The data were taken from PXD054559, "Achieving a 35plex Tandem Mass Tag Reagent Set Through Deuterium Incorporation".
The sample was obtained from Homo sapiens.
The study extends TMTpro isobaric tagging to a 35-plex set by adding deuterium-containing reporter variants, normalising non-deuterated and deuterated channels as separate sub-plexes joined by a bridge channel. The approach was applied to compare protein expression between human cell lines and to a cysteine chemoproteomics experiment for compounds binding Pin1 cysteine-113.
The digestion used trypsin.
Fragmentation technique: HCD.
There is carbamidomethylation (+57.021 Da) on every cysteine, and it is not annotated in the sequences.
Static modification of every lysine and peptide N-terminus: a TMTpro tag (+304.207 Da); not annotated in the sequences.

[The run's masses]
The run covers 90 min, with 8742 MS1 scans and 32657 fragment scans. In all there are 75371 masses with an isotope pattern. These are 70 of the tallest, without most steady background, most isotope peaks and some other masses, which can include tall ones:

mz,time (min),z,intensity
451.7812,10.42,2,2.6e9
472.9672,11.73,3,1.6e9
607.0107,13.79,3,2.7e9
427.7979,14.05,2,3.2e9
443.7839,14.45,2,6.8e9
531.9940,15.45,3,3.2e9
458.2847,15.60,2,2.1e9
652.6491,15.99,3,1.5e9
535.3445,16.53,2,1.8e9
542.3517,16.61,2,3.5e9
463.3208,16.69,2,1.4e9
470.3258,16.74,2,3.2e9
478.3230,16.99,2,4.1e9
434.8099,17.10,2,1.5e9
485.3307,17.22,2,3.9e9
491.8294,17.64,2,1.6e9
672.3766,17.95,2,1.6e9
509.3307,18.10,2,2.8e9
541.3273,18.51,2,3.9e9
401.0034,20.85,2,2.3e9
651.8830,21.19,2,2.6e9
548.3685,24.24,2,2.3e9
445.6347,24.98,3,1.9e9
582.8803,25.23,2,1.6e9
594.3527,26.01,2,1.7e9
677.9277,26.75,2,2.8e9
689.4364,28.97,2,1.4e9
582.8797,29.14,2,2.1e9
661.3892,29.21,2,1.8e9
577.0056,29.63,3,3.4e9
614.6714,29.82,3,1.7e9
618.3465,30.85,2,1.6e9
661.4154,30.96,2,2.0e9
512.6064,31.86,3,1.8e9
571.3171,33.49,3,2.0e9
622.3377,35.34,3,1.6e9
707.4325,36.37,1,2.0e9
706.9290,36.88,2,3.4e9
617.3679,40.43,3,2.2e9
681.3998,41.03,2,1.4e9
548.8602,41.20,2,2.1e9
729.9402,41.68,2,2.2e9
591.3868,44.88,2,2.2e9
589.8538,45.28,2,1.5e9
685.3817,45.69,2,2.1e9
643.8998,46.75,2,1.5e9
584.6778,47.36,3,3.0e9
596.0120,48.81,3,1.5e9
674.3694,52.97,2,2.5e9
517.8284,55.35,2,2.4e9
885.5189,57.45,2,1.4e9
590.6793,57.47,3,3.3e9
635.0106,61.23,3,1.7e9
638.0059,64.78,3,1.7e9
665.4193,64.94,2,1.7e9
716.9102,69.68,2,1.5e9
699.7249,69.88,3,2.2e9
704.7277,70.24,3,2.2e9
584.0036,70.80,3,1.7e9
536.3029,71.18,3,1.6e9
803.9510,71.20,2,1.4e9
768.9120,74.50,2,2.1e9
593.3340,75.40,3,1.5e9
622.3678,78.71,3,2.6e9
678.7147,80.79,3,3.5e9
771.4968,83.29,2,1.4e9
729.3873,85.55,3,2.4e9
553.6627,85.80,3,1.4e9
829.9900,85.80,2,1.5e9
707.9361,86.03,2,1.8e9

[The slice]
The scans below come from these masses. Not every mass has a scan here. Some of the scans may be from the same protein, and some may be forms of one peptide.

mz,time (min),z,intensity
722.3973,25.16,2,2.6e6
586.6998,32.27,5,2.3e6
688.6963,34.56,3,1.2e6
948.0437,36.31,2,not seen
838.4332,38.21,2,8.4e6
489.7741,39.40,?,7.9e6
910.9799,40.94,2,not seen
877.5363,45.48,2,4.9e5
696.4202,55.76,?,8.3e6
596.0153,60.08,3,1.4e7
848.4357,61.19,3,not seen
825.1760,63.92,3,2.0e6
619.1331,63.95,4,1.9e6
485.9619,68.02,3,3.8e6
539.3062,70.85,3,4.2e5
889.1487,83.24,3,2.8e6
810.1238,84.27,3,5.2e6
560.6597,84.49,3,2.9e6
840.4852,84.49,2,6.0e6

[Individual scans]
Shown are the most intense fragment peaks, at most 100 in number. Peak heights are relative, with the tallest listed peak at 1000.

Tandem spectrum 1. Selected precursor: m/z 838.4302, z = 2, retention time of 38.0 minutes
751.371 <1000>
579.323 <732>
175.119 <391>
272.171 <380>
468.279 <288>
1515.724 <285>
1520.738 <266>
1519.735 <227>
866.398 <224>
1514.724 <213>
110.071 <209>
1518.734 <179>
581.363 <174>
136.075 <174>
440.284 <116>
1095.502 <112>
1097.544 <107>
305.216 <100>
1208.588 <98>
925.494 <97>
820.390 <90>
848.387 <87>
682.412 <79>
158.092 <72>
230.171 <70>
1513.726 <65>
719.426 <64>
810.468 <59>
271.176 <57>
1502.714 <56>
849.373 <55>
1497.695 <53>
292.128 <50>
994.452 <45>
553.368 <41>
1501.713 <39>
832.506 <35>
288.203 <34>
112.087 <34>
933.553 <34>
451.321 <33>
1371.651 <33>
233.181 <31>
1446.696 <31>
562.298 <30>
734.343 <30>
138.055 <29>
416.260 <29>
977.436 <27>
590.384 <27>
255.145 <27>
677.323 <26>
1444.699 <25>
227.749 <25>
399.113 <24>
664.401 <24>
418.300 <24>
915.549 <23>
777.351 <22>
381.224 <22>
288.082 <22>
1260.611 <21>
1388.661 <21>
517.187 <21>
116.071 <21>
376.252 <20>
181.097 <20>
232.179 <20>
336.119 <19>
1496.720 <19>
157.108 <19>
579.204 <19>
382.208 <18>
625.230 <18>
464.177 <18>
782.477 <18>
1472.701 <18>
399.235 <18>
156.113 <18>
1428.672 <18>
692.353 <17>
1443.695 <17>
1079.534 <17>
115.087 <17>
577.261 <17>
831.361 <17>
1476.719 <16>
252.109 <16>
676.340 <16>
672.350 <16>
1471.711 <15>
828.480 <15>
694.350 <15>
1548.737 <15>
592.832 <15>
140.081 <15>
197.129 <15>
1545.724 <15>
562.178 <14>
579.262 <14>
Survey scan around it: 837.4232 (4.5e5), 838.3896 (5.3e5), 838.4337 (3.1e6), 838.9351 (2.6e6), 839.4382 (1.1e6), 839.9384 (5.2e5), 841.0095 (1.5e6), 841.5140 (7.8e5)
Suggested sequence: YITQN[Deamidated]GDYQLR
Match probability: 99%
Protein: AP-1 complex subunit mu-1 (AP1M1, Q9BXS5)
Peak labels:
112.087	immonium R-NH3
136.075	immonium Y
157.108	y1-H2O
158.092	y1-NH3
175.119	y1
271.176	y2-NH3
288.082	int N[Deamidated]GD
288.203	y2
292.128	int YQ
305.216	whole tag
336.119	int GDY
399.235	y3-NH3
416.260	y3
440.284	a1
464.177	int GDYQ
468.279	b1
553.368	a2
562.298	y4-NH3
579.323	y4
581.363	b2
664.401	b3-H2O
676.340	y5-H2O
677.323	y5-NH3
682.412	b3
694.350	y5
734.343	y6-NH3
751.371	y6
782.477	a4
810.468	b4
848.387	y7-H2O
849.373	y7-NH3
866.398	y7
925.494	b5
977.436	y8-NH3
994.452	y8
1079.534	b7-H2O
1095.502	y9
1097.544	b7
1208.588	y10
1260.611	b8
1388.661	b9

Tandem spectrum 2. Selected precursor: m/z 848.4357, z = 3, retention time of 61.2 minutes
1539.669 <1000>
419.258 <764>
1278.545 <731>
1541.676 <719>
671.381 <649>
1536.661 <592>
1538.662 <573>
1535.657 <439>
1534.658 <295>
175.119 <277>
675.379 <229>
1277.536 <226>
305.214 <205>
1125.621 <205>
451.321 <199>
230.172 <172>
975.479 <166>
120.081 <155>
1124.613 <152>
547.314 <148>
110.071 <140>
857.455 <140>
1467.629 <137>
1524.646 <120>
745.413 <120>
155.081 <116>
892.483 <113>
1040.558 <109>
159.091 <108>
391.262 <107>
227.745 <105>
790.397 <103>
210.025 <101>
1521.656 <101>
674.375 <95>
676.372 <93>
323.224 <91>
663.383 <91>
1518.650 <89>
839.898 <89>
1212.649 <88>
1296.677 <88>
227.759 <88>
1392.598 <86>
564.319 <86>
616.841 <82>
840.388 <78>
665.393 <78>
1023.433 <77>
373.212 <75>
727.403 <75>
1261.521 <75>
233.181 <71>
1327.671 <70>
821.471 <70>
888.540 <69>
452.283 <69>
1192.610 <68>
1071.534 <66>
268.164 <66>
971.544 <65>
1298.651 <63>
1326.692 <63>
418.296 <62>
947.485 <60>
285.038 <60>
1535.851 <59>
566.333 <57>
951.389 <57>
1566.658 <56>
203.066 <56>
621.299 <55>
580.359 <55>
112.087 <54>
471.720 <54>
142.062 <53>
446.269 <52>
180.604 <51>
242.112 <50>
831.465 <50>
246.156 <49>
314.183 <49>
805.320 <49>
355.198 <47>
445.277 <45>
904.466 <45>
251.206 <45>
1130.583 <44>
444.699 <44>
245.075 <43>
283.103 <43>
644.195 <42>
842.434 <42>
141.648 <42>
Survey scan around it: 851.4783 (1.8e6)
Suggested sequence: NQQDGQLEDSPGLWPGAGTIR
Match probability: 95%
Protein: Mannose-1-phosphate guanylyltransferase regulatory subunit alpha (GMPPA, Q96IJ6)
Peak labels:
112.087	immonium R-NH3
159.091	immonium W
175.119	y1
242.112	int SPG
268.164	int PGL
305.214	whole tag
355.198	int SPGL
391.262	a1
419.258	b1
446.269	y4
547.314	b2
671.381	y7
675.379	b3
790.397	b4
842.434	precursor-H2O(3+)
857.455	y8
947.485	a6
975.479	b6
1071.534	b7-NH3
1124.613	y11
1125.621	y11 13C
1326.692	y13

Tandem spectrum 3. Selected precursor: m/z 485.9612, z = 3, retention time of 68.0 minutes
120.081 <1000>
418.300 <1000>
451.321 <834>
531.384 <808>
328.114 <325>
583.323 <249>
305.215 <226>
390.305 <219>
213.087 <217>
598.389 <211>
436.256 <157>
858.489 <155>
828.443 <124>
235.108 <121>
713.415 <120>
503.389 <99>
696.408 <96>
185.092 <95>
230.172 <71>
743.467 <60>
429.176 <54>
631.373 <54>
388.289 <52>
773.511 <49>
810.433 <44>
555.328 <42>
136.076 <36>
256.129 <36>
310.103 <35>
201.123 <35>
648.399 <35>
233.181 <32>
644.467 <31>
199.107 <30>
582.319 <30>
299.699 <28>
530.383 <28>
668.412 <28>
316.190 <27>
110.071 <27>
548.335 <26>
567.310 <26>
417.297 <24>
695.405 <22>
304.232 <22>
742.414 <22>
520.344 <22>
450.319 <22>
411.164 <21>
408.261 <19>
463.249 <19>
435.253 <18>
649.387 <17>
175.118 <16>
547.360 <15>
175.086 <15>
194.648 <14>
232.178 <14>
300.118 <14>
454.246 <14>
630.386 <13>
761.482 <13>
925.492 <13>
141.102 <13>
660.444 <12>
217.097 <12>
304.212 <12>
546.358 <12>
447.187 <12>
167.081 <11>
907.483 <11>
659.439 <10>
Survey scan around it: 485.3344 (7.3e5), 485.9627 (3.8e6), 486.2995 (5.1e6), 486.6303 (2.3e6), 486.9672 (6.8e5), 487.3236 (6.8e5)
Suggested sequence: LLPDDFK
Match probability: 50%
Runners-up: LIPDDFK 50%
Leucine and isoleucine cannot be told apart here.
Protein: Zinc finger FYVE domain-containing protein 16 (ZFYVE16, Q7Z3T8) (or a close relative)
Peak labels (first sequence):
120.081	immonium F
185.092	int PD-CO
213.087	int PD
299.699	y2(2+)
305.215	whole tag
328.114	int PDD
390.305	a1
418.300	b1
451.321	y1
454.246	y5-H2O(2+)
463.249	y5(2+)
503.389	a2
531.384	b2
598.389	y2
695.405	y3-H2O
713.415	y3
743.467	b4
810.433	y4-H2O
828.443	y4
858.489	b5
907.483	y5-H2O
925.492	y5

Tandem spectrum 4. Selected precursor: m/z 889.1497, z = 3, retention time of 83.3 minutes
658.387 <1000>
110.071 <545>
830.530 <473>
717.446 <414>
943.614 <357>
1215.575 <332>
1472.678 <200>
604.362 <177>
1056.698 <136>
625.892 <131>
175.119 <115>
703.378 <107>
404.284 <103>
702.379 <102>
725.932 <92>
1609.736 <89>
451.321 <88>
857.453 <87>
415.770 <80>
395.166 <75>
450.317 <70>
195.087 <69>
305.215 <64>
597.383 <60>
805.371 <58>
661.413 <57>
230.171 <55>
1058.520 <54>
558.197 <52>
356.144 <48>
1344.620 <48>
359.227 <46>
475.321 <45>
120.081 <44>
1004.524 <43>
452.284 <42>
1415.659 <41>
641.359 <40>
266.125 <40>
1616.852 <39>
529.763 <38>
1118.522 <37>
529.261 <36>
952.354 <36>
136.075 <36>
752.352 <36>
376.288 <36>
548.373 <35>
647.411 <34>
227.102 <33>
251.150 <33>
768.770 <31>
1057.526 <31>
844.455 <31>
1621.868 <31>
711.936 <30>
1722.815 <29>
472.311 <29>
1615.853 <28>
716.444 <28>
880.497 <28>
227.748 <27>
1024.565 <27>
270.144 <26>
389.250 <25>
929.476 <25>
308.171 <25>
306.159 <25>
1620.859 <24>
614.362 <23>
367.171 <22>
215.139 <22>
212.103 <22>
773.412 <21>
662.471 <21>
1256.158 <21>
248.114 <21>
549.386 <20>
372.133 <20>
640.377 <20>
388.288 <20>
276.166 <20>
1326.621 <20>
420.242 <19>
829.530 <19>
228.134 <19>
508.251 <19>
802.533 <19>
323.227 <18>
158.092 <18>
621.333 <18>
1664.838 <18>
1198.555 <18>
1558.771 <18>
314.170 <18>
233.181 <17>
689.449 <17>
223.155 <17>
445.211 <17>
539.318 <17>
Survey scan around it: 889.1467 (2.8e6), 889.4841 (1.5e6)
Suggested sequence: VAELLLLHGAEPNCADPATLTR
Match probability: 99%
Protein: Cyclin-dependent kinase inhibitor 2A (CDKN2A, P42771) (or a close relative)
Peak labels:
110.071	immonium H
158.092	y1-NH3
175.119	y1
195.087	int HG
212.103	int PN
215.139	int TL
223.155	int LH-CO
227.102	int EP
251.150	int LH
266.125	int HGA
270.144	int PAT
276.166	y2
305.215	whole tag
308.171	int LHG
314.170	int AEL
372.133	int PNC
376.288	a1
389.250	y3
395.166	int HGAE
404.284	b1
475.321	b2
558.197	int PNCAD
597.383	b8(2+)
604.362	b3
625.892	b9(2+)
640.377	y6-H2O
641.359	y6-NH3
658.387	y6
661.413	b10(2+)
689.449	a4
717.446	b4
725.932	b11(2+)
773.412	y7
802.533	a5
805.371	y15(2+)
830.530	b5
844.455	y8
943.614	b6
1004.524	b16(2+)
1056.698	b7
1118.522	y10
1198.555	y11-NH3
1215.575	y11
1344.620	y12
1415.659	y13
1472.678	y14
1609.736	y15
1722.815	y16

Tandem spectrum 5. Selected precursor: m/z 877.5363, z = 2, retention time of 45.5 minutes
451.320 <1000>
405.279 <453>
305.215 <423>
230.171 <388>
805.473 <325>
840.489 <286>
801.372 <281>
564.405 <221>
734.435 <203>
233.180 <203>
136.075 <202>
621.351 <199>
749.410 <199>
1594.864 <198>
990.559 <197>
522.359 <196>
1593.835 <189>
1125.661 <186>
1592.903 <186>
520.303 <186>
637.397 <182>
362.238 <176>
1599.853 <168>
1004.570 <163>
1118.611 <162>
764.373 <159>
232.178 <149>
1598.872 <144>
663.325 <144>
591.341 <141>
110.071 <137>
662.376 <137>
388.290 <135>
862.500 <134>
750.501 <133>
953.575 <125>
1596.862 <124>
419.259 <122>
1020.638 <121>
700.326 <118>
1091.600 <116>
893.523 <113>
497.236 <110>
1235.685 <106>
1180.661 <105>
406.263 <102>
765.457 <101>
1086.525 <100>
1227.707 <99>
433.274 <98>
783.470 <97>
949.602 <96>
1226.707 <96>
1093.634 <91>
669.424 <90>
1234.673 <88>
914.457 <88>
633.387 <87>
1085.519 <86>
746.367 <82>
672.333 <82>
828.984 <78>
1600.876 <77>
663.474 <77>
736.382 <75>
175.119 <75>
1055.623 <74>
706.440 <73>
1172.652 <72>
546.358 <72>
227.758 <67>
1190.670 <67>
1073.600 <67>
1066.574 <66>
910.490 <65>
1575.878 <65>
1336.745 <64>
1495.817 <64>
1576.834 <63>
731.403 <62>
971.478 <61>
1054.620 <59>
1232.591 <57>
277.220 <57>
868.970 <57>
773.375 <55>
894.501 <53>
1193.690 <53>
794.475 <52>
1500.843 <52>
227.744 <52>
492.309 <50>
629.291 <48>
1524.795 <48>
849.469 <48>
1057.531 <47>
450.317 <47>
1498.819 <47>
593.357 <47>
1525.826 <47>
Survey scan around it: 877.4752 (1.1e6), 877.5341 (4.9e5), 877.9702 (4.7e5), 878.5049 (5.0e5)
Suggested sequence: TNTLAAQSVIK
Match probability: 99%
Protein: Vesicle transport protein USE1 (USE1, Q9NZ43)
Peak labels:
305.215	whole tag
406.263	b1
451.320	y1
492.309	a2
520.303	b2
564.405	y2
593.357	a3
621.351	b3
663.474	y3
706.440	a4
734.435	b4
750.501	y4
805.473	b5
949.602	y6
1004.570	b7
1020.638	y7
1073.600	b8-H2O
1091.600	b8
1172.652	b9-H2O
1190.670	b9
Looks chimeric with: NTAASLQQWK, charge 2, m/z 878.01; its peaks: b3 591.341, y2 637.397, b4 662.376, b5 749.410, y3 765.457, b6 862.500, b7 990.559, y6 1093.634, b8 1118.611

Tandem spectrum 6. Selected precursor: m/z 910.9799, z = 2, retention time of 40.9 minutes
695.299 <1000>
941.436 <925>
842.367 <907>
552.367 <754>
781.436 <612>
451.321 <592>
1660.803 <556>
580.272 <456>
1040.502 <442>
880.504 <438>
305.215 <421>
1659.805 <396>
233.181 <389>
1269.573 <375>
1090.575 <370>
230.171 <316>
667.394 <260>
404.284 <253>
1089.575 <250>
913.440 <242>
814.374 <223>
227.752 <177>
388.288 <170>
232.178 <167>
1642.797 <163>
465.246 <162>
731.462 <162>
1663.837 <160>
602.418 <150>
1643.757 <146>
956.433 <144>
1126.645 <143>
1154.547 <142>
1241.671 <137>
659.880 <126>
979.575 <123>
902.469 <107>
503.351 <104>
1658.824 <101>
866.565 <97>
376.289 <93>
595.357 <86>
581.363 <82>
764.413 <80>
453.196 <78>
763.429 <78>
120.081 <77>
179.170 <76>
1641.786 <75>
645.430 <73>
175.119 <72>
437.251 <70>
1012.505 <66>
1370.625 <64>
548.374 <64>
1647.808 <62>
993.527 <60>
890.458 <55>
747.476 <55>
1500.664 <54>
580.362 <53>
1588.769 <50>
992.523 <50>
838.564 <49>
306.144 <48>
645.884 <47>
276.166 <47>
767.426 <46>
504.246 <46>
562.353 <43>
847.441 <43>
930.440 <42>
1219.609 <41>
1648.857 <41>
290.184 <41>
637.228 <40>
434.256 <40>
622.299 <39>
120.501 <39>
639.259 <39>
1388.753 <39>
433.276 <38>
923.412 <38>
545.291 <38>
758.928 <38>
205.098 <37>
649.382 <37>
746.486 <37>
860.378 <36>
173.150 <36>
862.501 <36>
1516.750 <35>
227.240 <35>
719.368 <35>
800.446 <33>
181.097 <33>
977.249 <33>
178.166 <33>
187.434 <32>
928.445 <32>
Suggested sequence: CDDFVVNDTK
Match probability: 90%
Protein: Ubiquitin carboxyl-terminal hydrolase 3 (USP3, Q9Y6I4)
Peak labels:
120.081	immonium F
305.215	whole tag
437.251	a1
451.321	y1
465.246	b1
552.367	y2
580.272	b2
649.382	y3-H2O
667.394	y3
695.299	b3
763.429	y4-H2O
764.413	y4-NH3
781.436	y4
814.374	a4
842.367	b4
862.501	y5-H2O
880.504	y5
913.440	a5
941.436	b5
979.575	y6
1012.505	a6
1040.502	b6
1126.645	y7
1154.547	b7
1241.671	y8
1269.573	b8
1370.625	b9

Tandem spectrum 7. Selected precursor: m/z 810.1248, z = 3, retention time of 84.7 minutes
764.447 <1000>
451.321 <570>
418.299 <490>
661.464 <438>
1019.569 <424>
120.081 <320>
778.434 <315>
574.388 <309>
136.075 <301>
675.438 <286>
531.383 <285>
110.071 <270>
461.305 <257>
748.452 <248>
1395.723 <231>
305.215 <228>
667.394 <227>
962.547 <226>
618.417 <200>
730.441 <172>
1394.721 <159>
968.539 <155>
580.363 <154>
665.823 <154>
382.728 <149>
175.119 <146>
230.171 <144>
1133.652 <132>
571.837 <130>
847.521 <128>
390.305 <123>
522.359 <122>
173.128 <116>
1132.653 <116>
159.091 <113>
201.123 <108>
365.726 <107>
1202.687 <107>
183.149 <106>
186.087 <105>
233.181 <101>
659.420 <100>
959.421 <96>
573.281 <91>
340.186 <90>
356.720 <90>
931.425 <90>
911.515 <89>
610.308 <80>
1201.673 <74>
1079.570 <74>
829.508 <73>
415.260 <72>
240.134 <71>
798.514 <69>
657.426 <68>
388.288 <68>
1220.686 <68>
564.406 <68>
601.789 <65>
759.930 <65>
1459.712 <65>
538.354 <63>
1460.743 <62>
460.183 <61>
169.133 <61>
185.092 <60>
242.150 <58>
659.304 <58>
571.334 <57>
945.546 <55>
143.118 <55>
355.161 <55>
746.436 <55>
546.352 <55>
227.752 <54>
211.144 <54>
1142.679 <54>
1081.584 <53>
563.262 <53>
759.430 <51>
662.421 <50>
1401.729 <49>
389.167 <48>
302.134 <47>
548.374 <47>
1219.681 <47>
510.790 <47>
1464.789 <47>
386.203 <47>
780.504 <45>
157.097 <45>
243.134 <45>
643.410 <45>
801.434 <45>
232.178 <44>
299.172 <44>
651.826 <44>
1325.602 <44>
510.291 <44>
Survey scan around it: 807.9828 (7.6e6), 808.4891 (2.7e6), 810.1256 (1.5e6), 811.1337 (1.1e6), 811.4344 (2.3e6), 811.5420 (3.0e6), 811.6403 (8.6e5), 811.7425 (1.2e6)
Suggested sequence: GVISSVDGISLQGFPSEK
Match probability: 99%
Protein: Zinc finger FYVE domain-containing protein 16 (ZFYVE16, Q7Z3T8)
Peak labels:
120.081	immonium F
299.172	int LQG
302.134	int SVD
305.215	whole tag
382.728	y4(2+)
386.203	int SLQG
389.167	int SSVD
451.321	y1
461.305	b2
574.388	b3
580.363	y2
643.410	b4-H2O
667.394	y3
730.441	b5-H2O
746.436	y4-H2O
748.452	b5
764.447	y4
829.508	b6-H2O
847.521	b6
911.515	y5
962.547	b7
968.539	y6
1019.569	b8
1079.570	y7-NH3
1132.653	b9
1133.652	b9 13C
1201.673	b10-H2O
1219.681	b10
1220.686	b10 13C

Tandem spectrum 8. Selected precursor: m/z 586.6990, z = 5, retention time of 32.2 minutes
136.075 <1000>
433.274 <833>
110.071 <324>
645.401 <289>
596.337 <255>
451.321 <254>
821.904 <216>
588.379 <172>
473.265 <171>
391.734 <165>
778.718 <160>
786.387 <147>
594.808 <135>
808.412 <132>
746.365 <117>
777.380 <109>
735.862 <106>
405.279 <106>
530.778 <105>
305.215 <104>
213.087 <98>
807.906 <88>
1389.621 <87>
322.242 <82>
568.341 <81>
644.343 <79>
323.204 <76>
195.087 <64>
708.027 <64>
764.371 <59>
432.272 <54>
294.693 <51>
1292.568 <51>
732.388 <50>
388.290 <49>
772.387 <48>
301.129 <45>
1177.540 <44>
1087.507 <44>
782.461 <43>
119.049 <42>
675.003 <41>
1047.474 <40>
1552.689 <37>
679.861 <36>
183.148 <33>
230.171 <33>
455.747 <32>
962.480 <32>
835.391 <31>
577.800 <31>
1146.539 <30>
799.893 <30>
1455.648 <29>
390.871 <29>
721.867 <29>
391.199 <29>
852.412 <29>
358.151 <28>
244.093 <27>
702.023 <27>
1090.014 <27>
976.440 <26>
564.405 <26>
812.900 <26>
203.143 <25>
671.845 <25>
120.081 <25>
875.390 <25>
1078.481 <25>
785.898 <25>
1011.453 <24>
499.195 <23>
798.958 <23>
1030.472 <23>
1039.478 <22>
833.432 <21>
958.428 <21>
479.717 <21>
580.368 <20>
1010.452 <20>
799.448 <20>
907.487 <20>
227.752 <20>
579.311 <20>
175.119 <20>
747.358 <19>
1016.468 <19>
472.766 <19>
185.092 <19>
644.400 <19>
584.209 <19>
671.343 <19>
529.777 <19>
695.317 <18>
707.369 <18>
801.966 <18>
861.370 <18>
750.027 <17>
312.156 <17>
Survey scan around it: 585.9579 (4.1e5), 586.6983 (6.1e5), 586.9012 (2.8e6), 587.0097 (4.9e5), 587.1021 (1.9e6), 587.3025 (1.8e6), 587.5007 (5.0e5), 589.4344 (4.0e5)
Suggested sequence: QYPDVYRDETAVQDYHGHK
Match probability: 99%
Protein: Prolyl endopeptidase (PREP, P48147)
Peak labels:
110.071	immonium H
136.075	immonium Y
185.092	int PD-CO
195.087	int HG
213.087	int PD
244.093	int QD
294.693	y2(2+)
301.129	int YH
305.215	whole tag
312.156	int PDV
323.204	y3(2+)
358.151	int YHG
391.734	y4(2+)
405.279	a1
433.274	b1
451.321	y1
473.265	y5(2+)
530.778	y6(2+)
568.341	a2
579.311	b2-NH3
588.379	y2
594.808	y7(2+)
596.337	b2
644.343	y8(2+)
645.401	y3
671.343	b8(2+)
671.845	b8(2+) 13C
675.003	y14(3+)
679.861	y9(2+)
708.027	y15(3+)
721.867	y10-NH3(2+)
735.862	b9(2+)
746.365	y16(3+)
777.380	b10-H2O(2+)
778.718	y17(3+)
782.461	y4
785.898	y11-H2O(2+)
786.387	b10(2+)
808.412	b4
812.900	b11-H2O(2+)
821.904	b11(2+)
852.412	y12(2+)
907.487	b5

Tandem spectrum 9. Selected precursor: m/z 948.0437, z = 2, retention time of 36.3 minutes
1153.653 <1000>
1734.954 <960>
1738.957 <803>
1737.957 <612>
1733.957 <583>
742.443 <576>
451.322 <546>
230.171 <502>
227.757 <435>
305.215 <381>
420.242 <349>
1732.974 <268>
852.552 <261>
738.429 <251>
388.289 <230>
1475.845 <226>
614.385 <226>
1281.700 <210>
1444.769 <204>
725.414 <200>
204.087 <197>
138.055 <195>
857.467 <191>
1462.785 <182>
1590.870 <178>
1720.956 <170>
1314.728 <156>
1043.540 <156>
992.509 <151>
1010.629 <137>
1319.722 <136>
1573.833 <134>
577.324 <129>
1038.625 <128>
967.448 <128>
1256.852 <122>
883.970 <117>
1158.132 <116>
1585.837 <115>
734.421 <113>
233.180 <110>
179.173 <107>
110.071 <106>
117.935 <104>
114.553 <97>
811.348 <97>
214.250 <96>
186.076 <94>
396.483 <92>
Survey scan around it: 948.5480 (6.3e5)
Suggested sequence: DKWDQYK
Match probability: 99%
Protein: Calcium homeostasis endoplasmic reticulum protein (CHERP, Q8IWX8)
Peak labels:
305.215	whole tag
420.242	b1
451.322	y1
577.324	b4(2+)
614.385	y2
725.414	y3-NH3
734.421	int KWD
738.429	y6(2+)
742.443	y3
852.552	b2
857.467	y4
1010.629	a3
1038.625	b3
1043.540	y5
1153.653	b4
1281.700	b5
1444.769	b6
1475.845	y6

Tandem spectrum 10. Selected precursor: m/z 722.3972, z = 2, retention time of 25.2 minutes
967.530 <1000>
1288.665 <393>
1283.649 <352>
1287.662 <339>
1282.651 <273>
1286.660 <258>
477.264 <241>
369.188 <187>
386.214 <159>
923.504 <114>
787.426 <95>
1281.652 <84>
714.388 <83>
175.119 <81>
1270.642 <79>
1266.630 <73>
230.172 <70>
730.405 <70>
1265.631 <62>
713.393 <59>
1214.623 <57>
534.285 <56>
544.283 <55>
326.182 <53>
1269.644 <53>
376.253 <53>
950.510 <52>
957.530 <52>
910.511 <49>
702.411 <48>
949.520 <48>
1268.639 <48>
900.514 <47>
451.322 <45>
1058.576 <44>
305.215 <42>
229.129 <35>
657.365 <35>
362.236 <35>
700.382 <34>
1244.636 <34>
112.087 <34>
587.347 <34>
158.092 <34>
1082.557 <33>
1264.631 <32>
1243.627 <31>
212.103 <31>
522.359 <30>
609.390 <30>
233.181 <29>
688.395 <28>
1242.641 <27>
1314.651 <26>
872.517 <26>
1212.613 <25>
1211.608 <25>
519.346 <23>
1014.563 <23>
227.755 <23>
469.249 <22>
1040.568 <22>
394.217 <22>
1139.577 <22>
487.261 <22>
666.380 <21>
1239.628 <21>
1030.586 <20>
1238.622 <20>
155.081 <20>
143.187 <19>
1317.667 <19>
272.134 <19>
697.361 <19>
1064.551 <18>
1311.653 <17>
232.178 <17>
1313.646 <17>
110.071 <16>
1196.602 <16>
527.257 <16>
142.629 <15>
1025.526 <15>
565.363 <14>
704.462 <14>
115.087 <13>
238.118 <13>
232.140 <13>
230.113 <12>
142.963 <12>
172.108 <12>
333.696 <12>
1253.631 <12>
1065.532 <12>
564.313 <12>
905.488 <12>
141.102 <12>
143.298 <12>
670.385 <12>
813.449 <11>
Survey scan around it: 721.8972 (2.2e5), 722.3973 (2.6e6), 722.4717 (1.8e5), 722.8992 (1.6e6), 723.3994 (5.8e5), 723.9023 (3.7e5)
Suggested sequence: GDGPVGLGTPGGR
Match probability: 99%
Protein: Sodium- and chloride-dependent creatine transporter 1 (SLC6A8, P48029)
Peak labels:
112.087	immonium R-NH3
155.081	int GP
158.092	y1-NH3
175.119	y1
212.103	int PGG
232.140	y2
272.134	y3-NH3
305.215	whole tag
362.236	b1
369.188	y4-NH3
386.214	y4
469.249	y5-H2O
477.264	b2
487.261	y5
527.257	y6-NH3
534.285	b3
544.283	y6
657.365	y7
697.361	y8-NH3
702.411	a5
713.393	precursor-H2O(2+)
714.388	y8
730.405	b5
787.426	b6
813.449	y9
872.517	a7
900.514	b7
910.511	y10
949.520	y11-H2O
950.510	y11-NH3
957.530	b8
967.530	y11
1030.586	a9
1040.568	b9-H2O
1058.576	b9
1064.551	y12-H2O
1065.532	y12-NH3
1082.557	y12

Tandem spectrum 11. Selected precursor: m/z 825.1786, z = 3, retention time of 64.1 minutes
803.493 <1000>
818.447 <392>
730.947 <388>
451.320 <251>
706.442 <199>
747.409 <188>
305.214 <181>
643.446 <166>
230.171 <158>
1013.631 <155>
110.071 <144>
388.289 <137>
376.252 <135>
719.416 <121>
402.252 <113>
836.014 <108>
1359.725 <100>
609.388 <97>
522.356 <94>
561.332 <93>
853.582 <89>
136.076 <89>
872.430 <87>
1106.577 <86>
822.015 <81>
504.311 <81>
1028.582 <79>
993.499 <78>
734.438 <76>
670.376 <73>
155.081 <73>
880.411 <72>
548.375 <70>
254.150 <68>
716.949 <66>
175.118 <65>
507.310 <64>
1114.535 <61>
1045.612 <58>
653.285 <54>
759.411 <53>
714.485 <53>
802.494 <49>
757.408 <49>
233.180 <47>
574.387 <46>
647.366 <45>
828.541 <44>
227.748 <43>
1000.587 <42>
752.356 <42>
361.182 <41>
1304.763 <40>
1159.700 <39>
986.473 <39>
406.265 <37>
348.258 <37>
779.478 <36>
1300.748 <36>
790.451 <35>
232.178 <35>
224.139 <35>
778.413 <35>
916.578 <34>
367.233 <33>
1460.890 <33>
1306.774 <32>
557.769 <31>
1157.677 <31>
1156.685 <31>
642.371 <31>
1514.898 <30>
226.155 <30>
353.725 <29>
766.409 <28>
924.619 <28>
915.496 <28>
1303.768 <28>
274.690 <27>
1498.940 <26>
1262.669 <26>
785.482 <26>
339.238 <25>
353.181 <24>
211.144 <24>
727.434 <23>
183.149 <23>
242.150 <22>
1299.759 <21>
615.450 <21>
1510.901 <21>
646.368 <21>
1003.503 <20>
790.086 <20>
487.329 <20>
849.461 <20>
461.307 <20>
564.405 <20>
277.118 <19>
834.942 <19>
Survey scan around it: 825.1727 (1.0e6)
Suggested sequence: AQGWAPLKPLPPSAK
Match probability: 99%
Protein: Copine-1 (CPNE1, Q99829)
Peak labels:
183.149	int PL-CO
211.144	int PL
305.214	whole tag
348.258	a1
353.181	int PPSA
353.725	y4(2+)
376.252	b1
402.252	y5(2+)
451.320	y1
504.311	b2
522.356	y2
561.332	b3
609.388	y3
643.446	int PLK
706.442	y4
714.485	int APLK
719.416	a4
730.947	b8(2+)
747.409	b4
779.478	b9(2+)
785.482	y5-H2O
790.451	a5
803.493	y5
818.447	b5
828.541	y10(2+)
836.014	b10(2+)
853.582	int PLKPL
915.496	b6
916.578	y6
1000.587	a7
1013.631	y7
1028.582	b7
1460.890	b8

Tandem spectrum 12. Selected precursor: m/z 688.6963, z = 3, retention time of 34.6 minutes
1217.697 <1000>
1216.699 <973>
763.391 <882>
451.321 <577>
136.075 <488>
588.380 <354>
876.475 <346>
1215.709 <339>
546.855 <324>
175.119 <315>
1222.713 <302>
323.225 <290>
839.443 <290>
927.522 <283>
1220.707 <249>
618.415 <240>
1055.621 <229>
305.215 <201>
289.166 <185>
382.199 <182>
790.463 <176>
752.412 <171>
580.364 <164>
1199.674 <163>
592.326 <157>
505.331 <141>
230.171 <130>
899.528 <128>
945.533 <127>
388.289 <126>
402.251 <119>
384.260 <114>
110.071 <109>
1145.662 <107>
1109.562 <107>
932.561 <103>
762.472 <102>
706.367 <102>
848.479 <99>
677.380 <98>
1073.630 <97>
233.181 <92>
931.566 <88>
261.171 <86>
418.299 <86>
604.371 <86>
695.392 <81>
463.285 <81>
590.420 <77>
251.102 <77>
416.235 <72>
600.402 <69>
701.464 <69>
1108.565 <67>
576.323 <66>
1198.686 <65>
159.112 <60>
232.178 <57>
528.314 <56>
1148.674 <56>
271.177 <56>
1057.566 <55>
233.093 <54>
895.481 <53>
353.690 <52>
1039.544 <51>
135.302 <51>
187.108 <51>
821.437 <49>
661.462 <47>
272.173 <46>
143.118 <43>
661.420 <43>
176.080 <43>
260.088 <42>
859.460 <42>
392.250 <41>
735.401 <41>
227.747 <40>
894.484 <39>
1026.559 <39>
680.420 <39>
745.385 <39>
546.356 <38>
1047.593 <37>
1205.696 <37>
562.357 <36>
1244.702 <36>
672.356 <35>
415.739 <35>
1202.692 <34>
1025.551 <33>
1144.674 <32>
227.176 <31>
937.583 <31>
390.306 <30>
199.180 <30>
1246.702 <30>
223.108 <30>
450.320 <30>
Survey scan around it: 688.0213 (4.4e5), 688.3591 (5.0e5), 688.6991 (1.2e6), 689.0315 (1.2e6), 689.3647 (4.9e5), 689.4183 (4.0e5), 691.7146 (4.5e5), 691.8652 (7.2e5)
Suggested sequence: SAENGIYSVSGDEK
Match probability: 99%
Protein: Sodium- and chloride-dependent creatine transporter 1 (SLC6A8, P48029)
Peak labels:
136.075	immonium Y
260.088	int SGD
305.215	whole tag
392.250	b1
451.321	y1
463.285	b2
562.357	y2-H2O
580.364	y2
592.326	b3
677.380	y3-H2O
695.392	y3
706.367	b4
735.401	a5
745.385	b5-H2O
752.412	y4
763.391	b5
821.437	y5-H2O
839.443	y5
848.479	a6
876.475	b6
1025.551	y7
1026.559	y7 13C
1039.544	b7
1108.565	b8-H2O

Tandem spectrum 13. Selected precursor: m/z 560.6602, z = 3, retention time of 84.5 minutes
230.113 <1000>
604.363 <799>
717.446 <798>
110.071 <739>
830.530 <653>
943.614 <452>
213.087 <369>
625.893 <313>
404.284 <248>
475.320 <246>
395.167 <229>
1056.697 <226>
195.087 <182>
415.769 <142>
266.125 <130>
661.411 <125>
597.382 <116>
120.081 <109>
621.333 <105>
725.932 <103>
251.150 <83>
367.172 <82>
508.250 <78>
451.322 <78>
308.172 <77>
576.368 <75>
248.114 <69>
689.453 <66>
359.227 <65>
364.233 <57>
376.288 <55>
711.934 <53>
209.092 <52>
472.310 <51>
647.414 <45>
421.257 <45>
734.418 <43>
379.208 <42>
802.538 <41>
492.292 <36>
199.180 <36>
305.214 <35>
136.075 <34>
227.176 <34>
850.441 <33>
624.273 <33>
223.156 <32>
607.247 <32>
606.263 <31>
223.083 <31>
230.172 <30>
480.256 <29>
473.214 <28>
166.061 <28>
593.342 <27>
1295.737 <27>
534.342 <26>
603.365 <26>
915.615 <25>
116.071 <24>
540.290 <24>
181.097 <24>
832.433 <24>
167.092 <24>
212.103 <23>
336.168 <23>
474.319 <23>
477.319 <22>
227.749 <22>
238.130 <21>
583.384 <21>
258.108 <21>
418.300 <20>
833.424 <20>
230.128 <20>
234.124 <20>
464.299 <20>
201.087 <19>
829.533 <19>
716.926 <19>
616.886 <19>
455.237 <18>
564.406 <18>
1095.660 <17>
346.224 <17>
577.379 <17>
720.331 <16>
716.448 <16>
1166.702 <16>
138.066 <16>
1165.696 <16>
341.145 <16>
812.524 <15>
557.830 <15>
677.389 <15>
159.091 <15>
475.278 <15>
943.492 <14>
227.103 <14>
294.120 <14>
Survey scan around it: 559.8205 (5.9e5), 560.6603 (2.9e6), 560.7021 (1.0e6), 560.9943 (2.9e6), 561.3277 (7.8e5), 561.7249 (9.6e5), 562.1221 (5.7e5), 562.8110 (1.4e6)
Against scan 4, the neutral mass is about 985.47 Da lighter. Recurring here: that scan's b4, b5, b6, b7, b8(2+), b9(2+), b10(2+) and b11(2+). Shifted by that mass: scan 4's y11 to 230.113 (y2 here), y15 to 624.273 (y6 here).
Suggested sequence: VAELLLLHGAEPN
Match probability: 99%
Protein: Cyclin-dependent kinase inhibitor 2A (CDKN2A, P42771) (or a close relative)
Peak labels:
110.071	immonium H
167.092	int HG-CO
195.087	int HG
199.180	int LL-CO
201.087	int AE
209.092	int EP-H2O
212.103	y2-H2O
213.087	y2-NH3
223.156	int LH-CO
227.103	int EP
227.176	int LL
230.113	y2
251.150	int LH
258.108	int GAE
266.125	int HGA
305.214	whole tag
308.172	int LHG
341.145	y3-H2O
364.233	int LLH
376.288	a1
379.208	int LHGA
395.167	int HGAE
404.284	b1
421.257	int LLHG
475.320	b2
477.319	int LLLH
576.368	a3
597.382	b8(2+)
604.363	b3
606.263	y6-H2O
607.247	y6-NH3
616.886	b9-H2O(2+)
624.273	y6
625.893	b9(2+)
661.411	b10(2+)
689.453	a4
716.926	b11-H2O(2+)
717.446	b4
720.331	y7-NH3
725.932	b11(2+)
802.538	a5
812.524	b5-H2O
830.530	b5
832.433	y8-H2O
850.441	y8
915.615	a6
943.614	b6
1056.697	b7

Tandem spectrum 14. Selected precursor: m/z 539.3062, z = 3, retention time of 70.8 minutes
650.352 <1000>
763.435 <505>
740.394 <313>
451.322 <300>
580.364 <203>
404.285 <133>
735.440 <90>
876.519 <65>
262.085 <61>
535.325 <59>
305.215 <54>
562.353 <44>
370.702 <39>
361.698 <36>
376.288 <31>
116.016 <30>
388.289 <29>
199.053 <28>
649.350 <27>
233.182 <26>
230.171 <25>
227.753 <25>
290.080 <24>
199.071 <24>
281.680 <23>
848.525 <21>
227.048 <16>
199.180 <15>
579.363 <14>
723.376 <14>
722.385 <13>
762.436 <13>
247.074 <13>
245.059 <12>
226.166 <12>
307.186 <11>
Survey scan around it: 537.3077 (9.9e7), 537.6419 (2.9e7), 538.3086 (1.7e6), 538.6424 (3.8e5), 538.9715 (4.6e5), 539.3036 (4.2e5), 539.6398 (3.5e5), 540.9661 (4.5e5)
Suggested sequence: VMDLICEK
Match probability: 99%
Protein: Ankyrin repeat and MYND domain-containing protein 2 (ANKMY2, Q8IV38)
Peak labels:
226.166	y1(2+)
247.074	int MD
262.085	int CE-CO
281.680	y2-H2O(2+)
290.080	int CE
305.215	whole tag
361.698	y3-H2O(2+)
370.702	y3(2+)
376.288	a1
404.285	b1
451.322	y1
535.325	b2
562.353	y2-H2O
580.364	y2
650.352	b3
722.385	y3-H2O
735.440	a4
740.394	y3
763.435	b4
848.525	a5
876.519	b5

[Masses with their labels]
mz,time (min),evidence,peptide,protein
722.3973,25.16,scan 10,GDGPVGLGTPGGR,SLC6A8
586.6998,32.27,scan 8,QYPDVYRDETAVQDYHGHK,PREP
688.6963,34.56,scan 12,SAENGIYSVSGDEK,SLC6A8
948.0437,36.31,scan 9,DKWDQYK,CHERP
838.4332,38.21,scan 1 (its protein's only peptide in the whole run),YITQN[Deamidated]GDYQLR,AP1M1 (rests on one peptide)
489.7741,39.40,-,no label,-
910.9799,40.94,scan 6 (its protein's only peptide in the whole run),CDDFVVNDTK,USP3 (rests on one peptide)
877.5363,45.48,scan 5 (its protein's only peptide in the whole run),TNTLAAQSVIK,USE1 (rests on one peptide)
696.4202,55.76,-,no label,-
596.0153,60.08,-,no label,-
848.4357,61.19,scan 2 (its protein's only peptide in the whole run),NQQDGQLEDSPGLWPGAGTIR,GMPPA (rests on one peptide)
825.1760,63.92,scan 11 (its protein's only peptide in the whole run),AQGWAPLKPLPPSAK,CPNE1 (rests on one peptide)
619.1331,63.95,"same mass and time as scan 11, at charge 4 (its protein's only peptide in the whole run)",AQGWAPLKPLPPSAK,CPNE1 (rests on one peptide)
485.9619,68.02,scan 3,LLPDDFK (I or L uncertain),ZFYVE16 (or a close relative)
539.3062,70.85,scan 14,VMDLICEK,ANKMY2
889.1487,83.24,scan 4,VAELLLLHGAEPNCADPATLTR,CDKN2A (or a close relative)
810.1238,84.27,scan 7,GVISSVDGISLQGFPSEK,ZFYVE16
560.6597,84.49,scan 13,VAELLLLHGAEPN,CDKN2A (or a close relative)
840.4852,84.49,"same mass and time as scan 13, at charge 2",VAELLLLHGAEPN,CDKN2A (or a close relative)

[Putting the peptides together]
- Scans 3 and 7: 2 peptides of Zinc finger FYVE domain-containing protein 16 (ZFYVE16, Q7Z3T8). These scans cover residues 149-155 and 1396-1413 of its 1539 residues. 1 of the peptides could also come from a close relative.
- Scans 4 and 13: 2 peptides of Cyclin-dependent kinase inhibitor 2A (CDKN2A, P42771). These scans cover residues 59-80 of its 156 residues. Each could also come from a close relative.
- Scans 10 and 12: 2 peptides of Sodium- and chloride-dependent creatine transporter 1 (SLC6A8, P48029). These scans cover residues 5-18 and 34-46 of its 635 residues.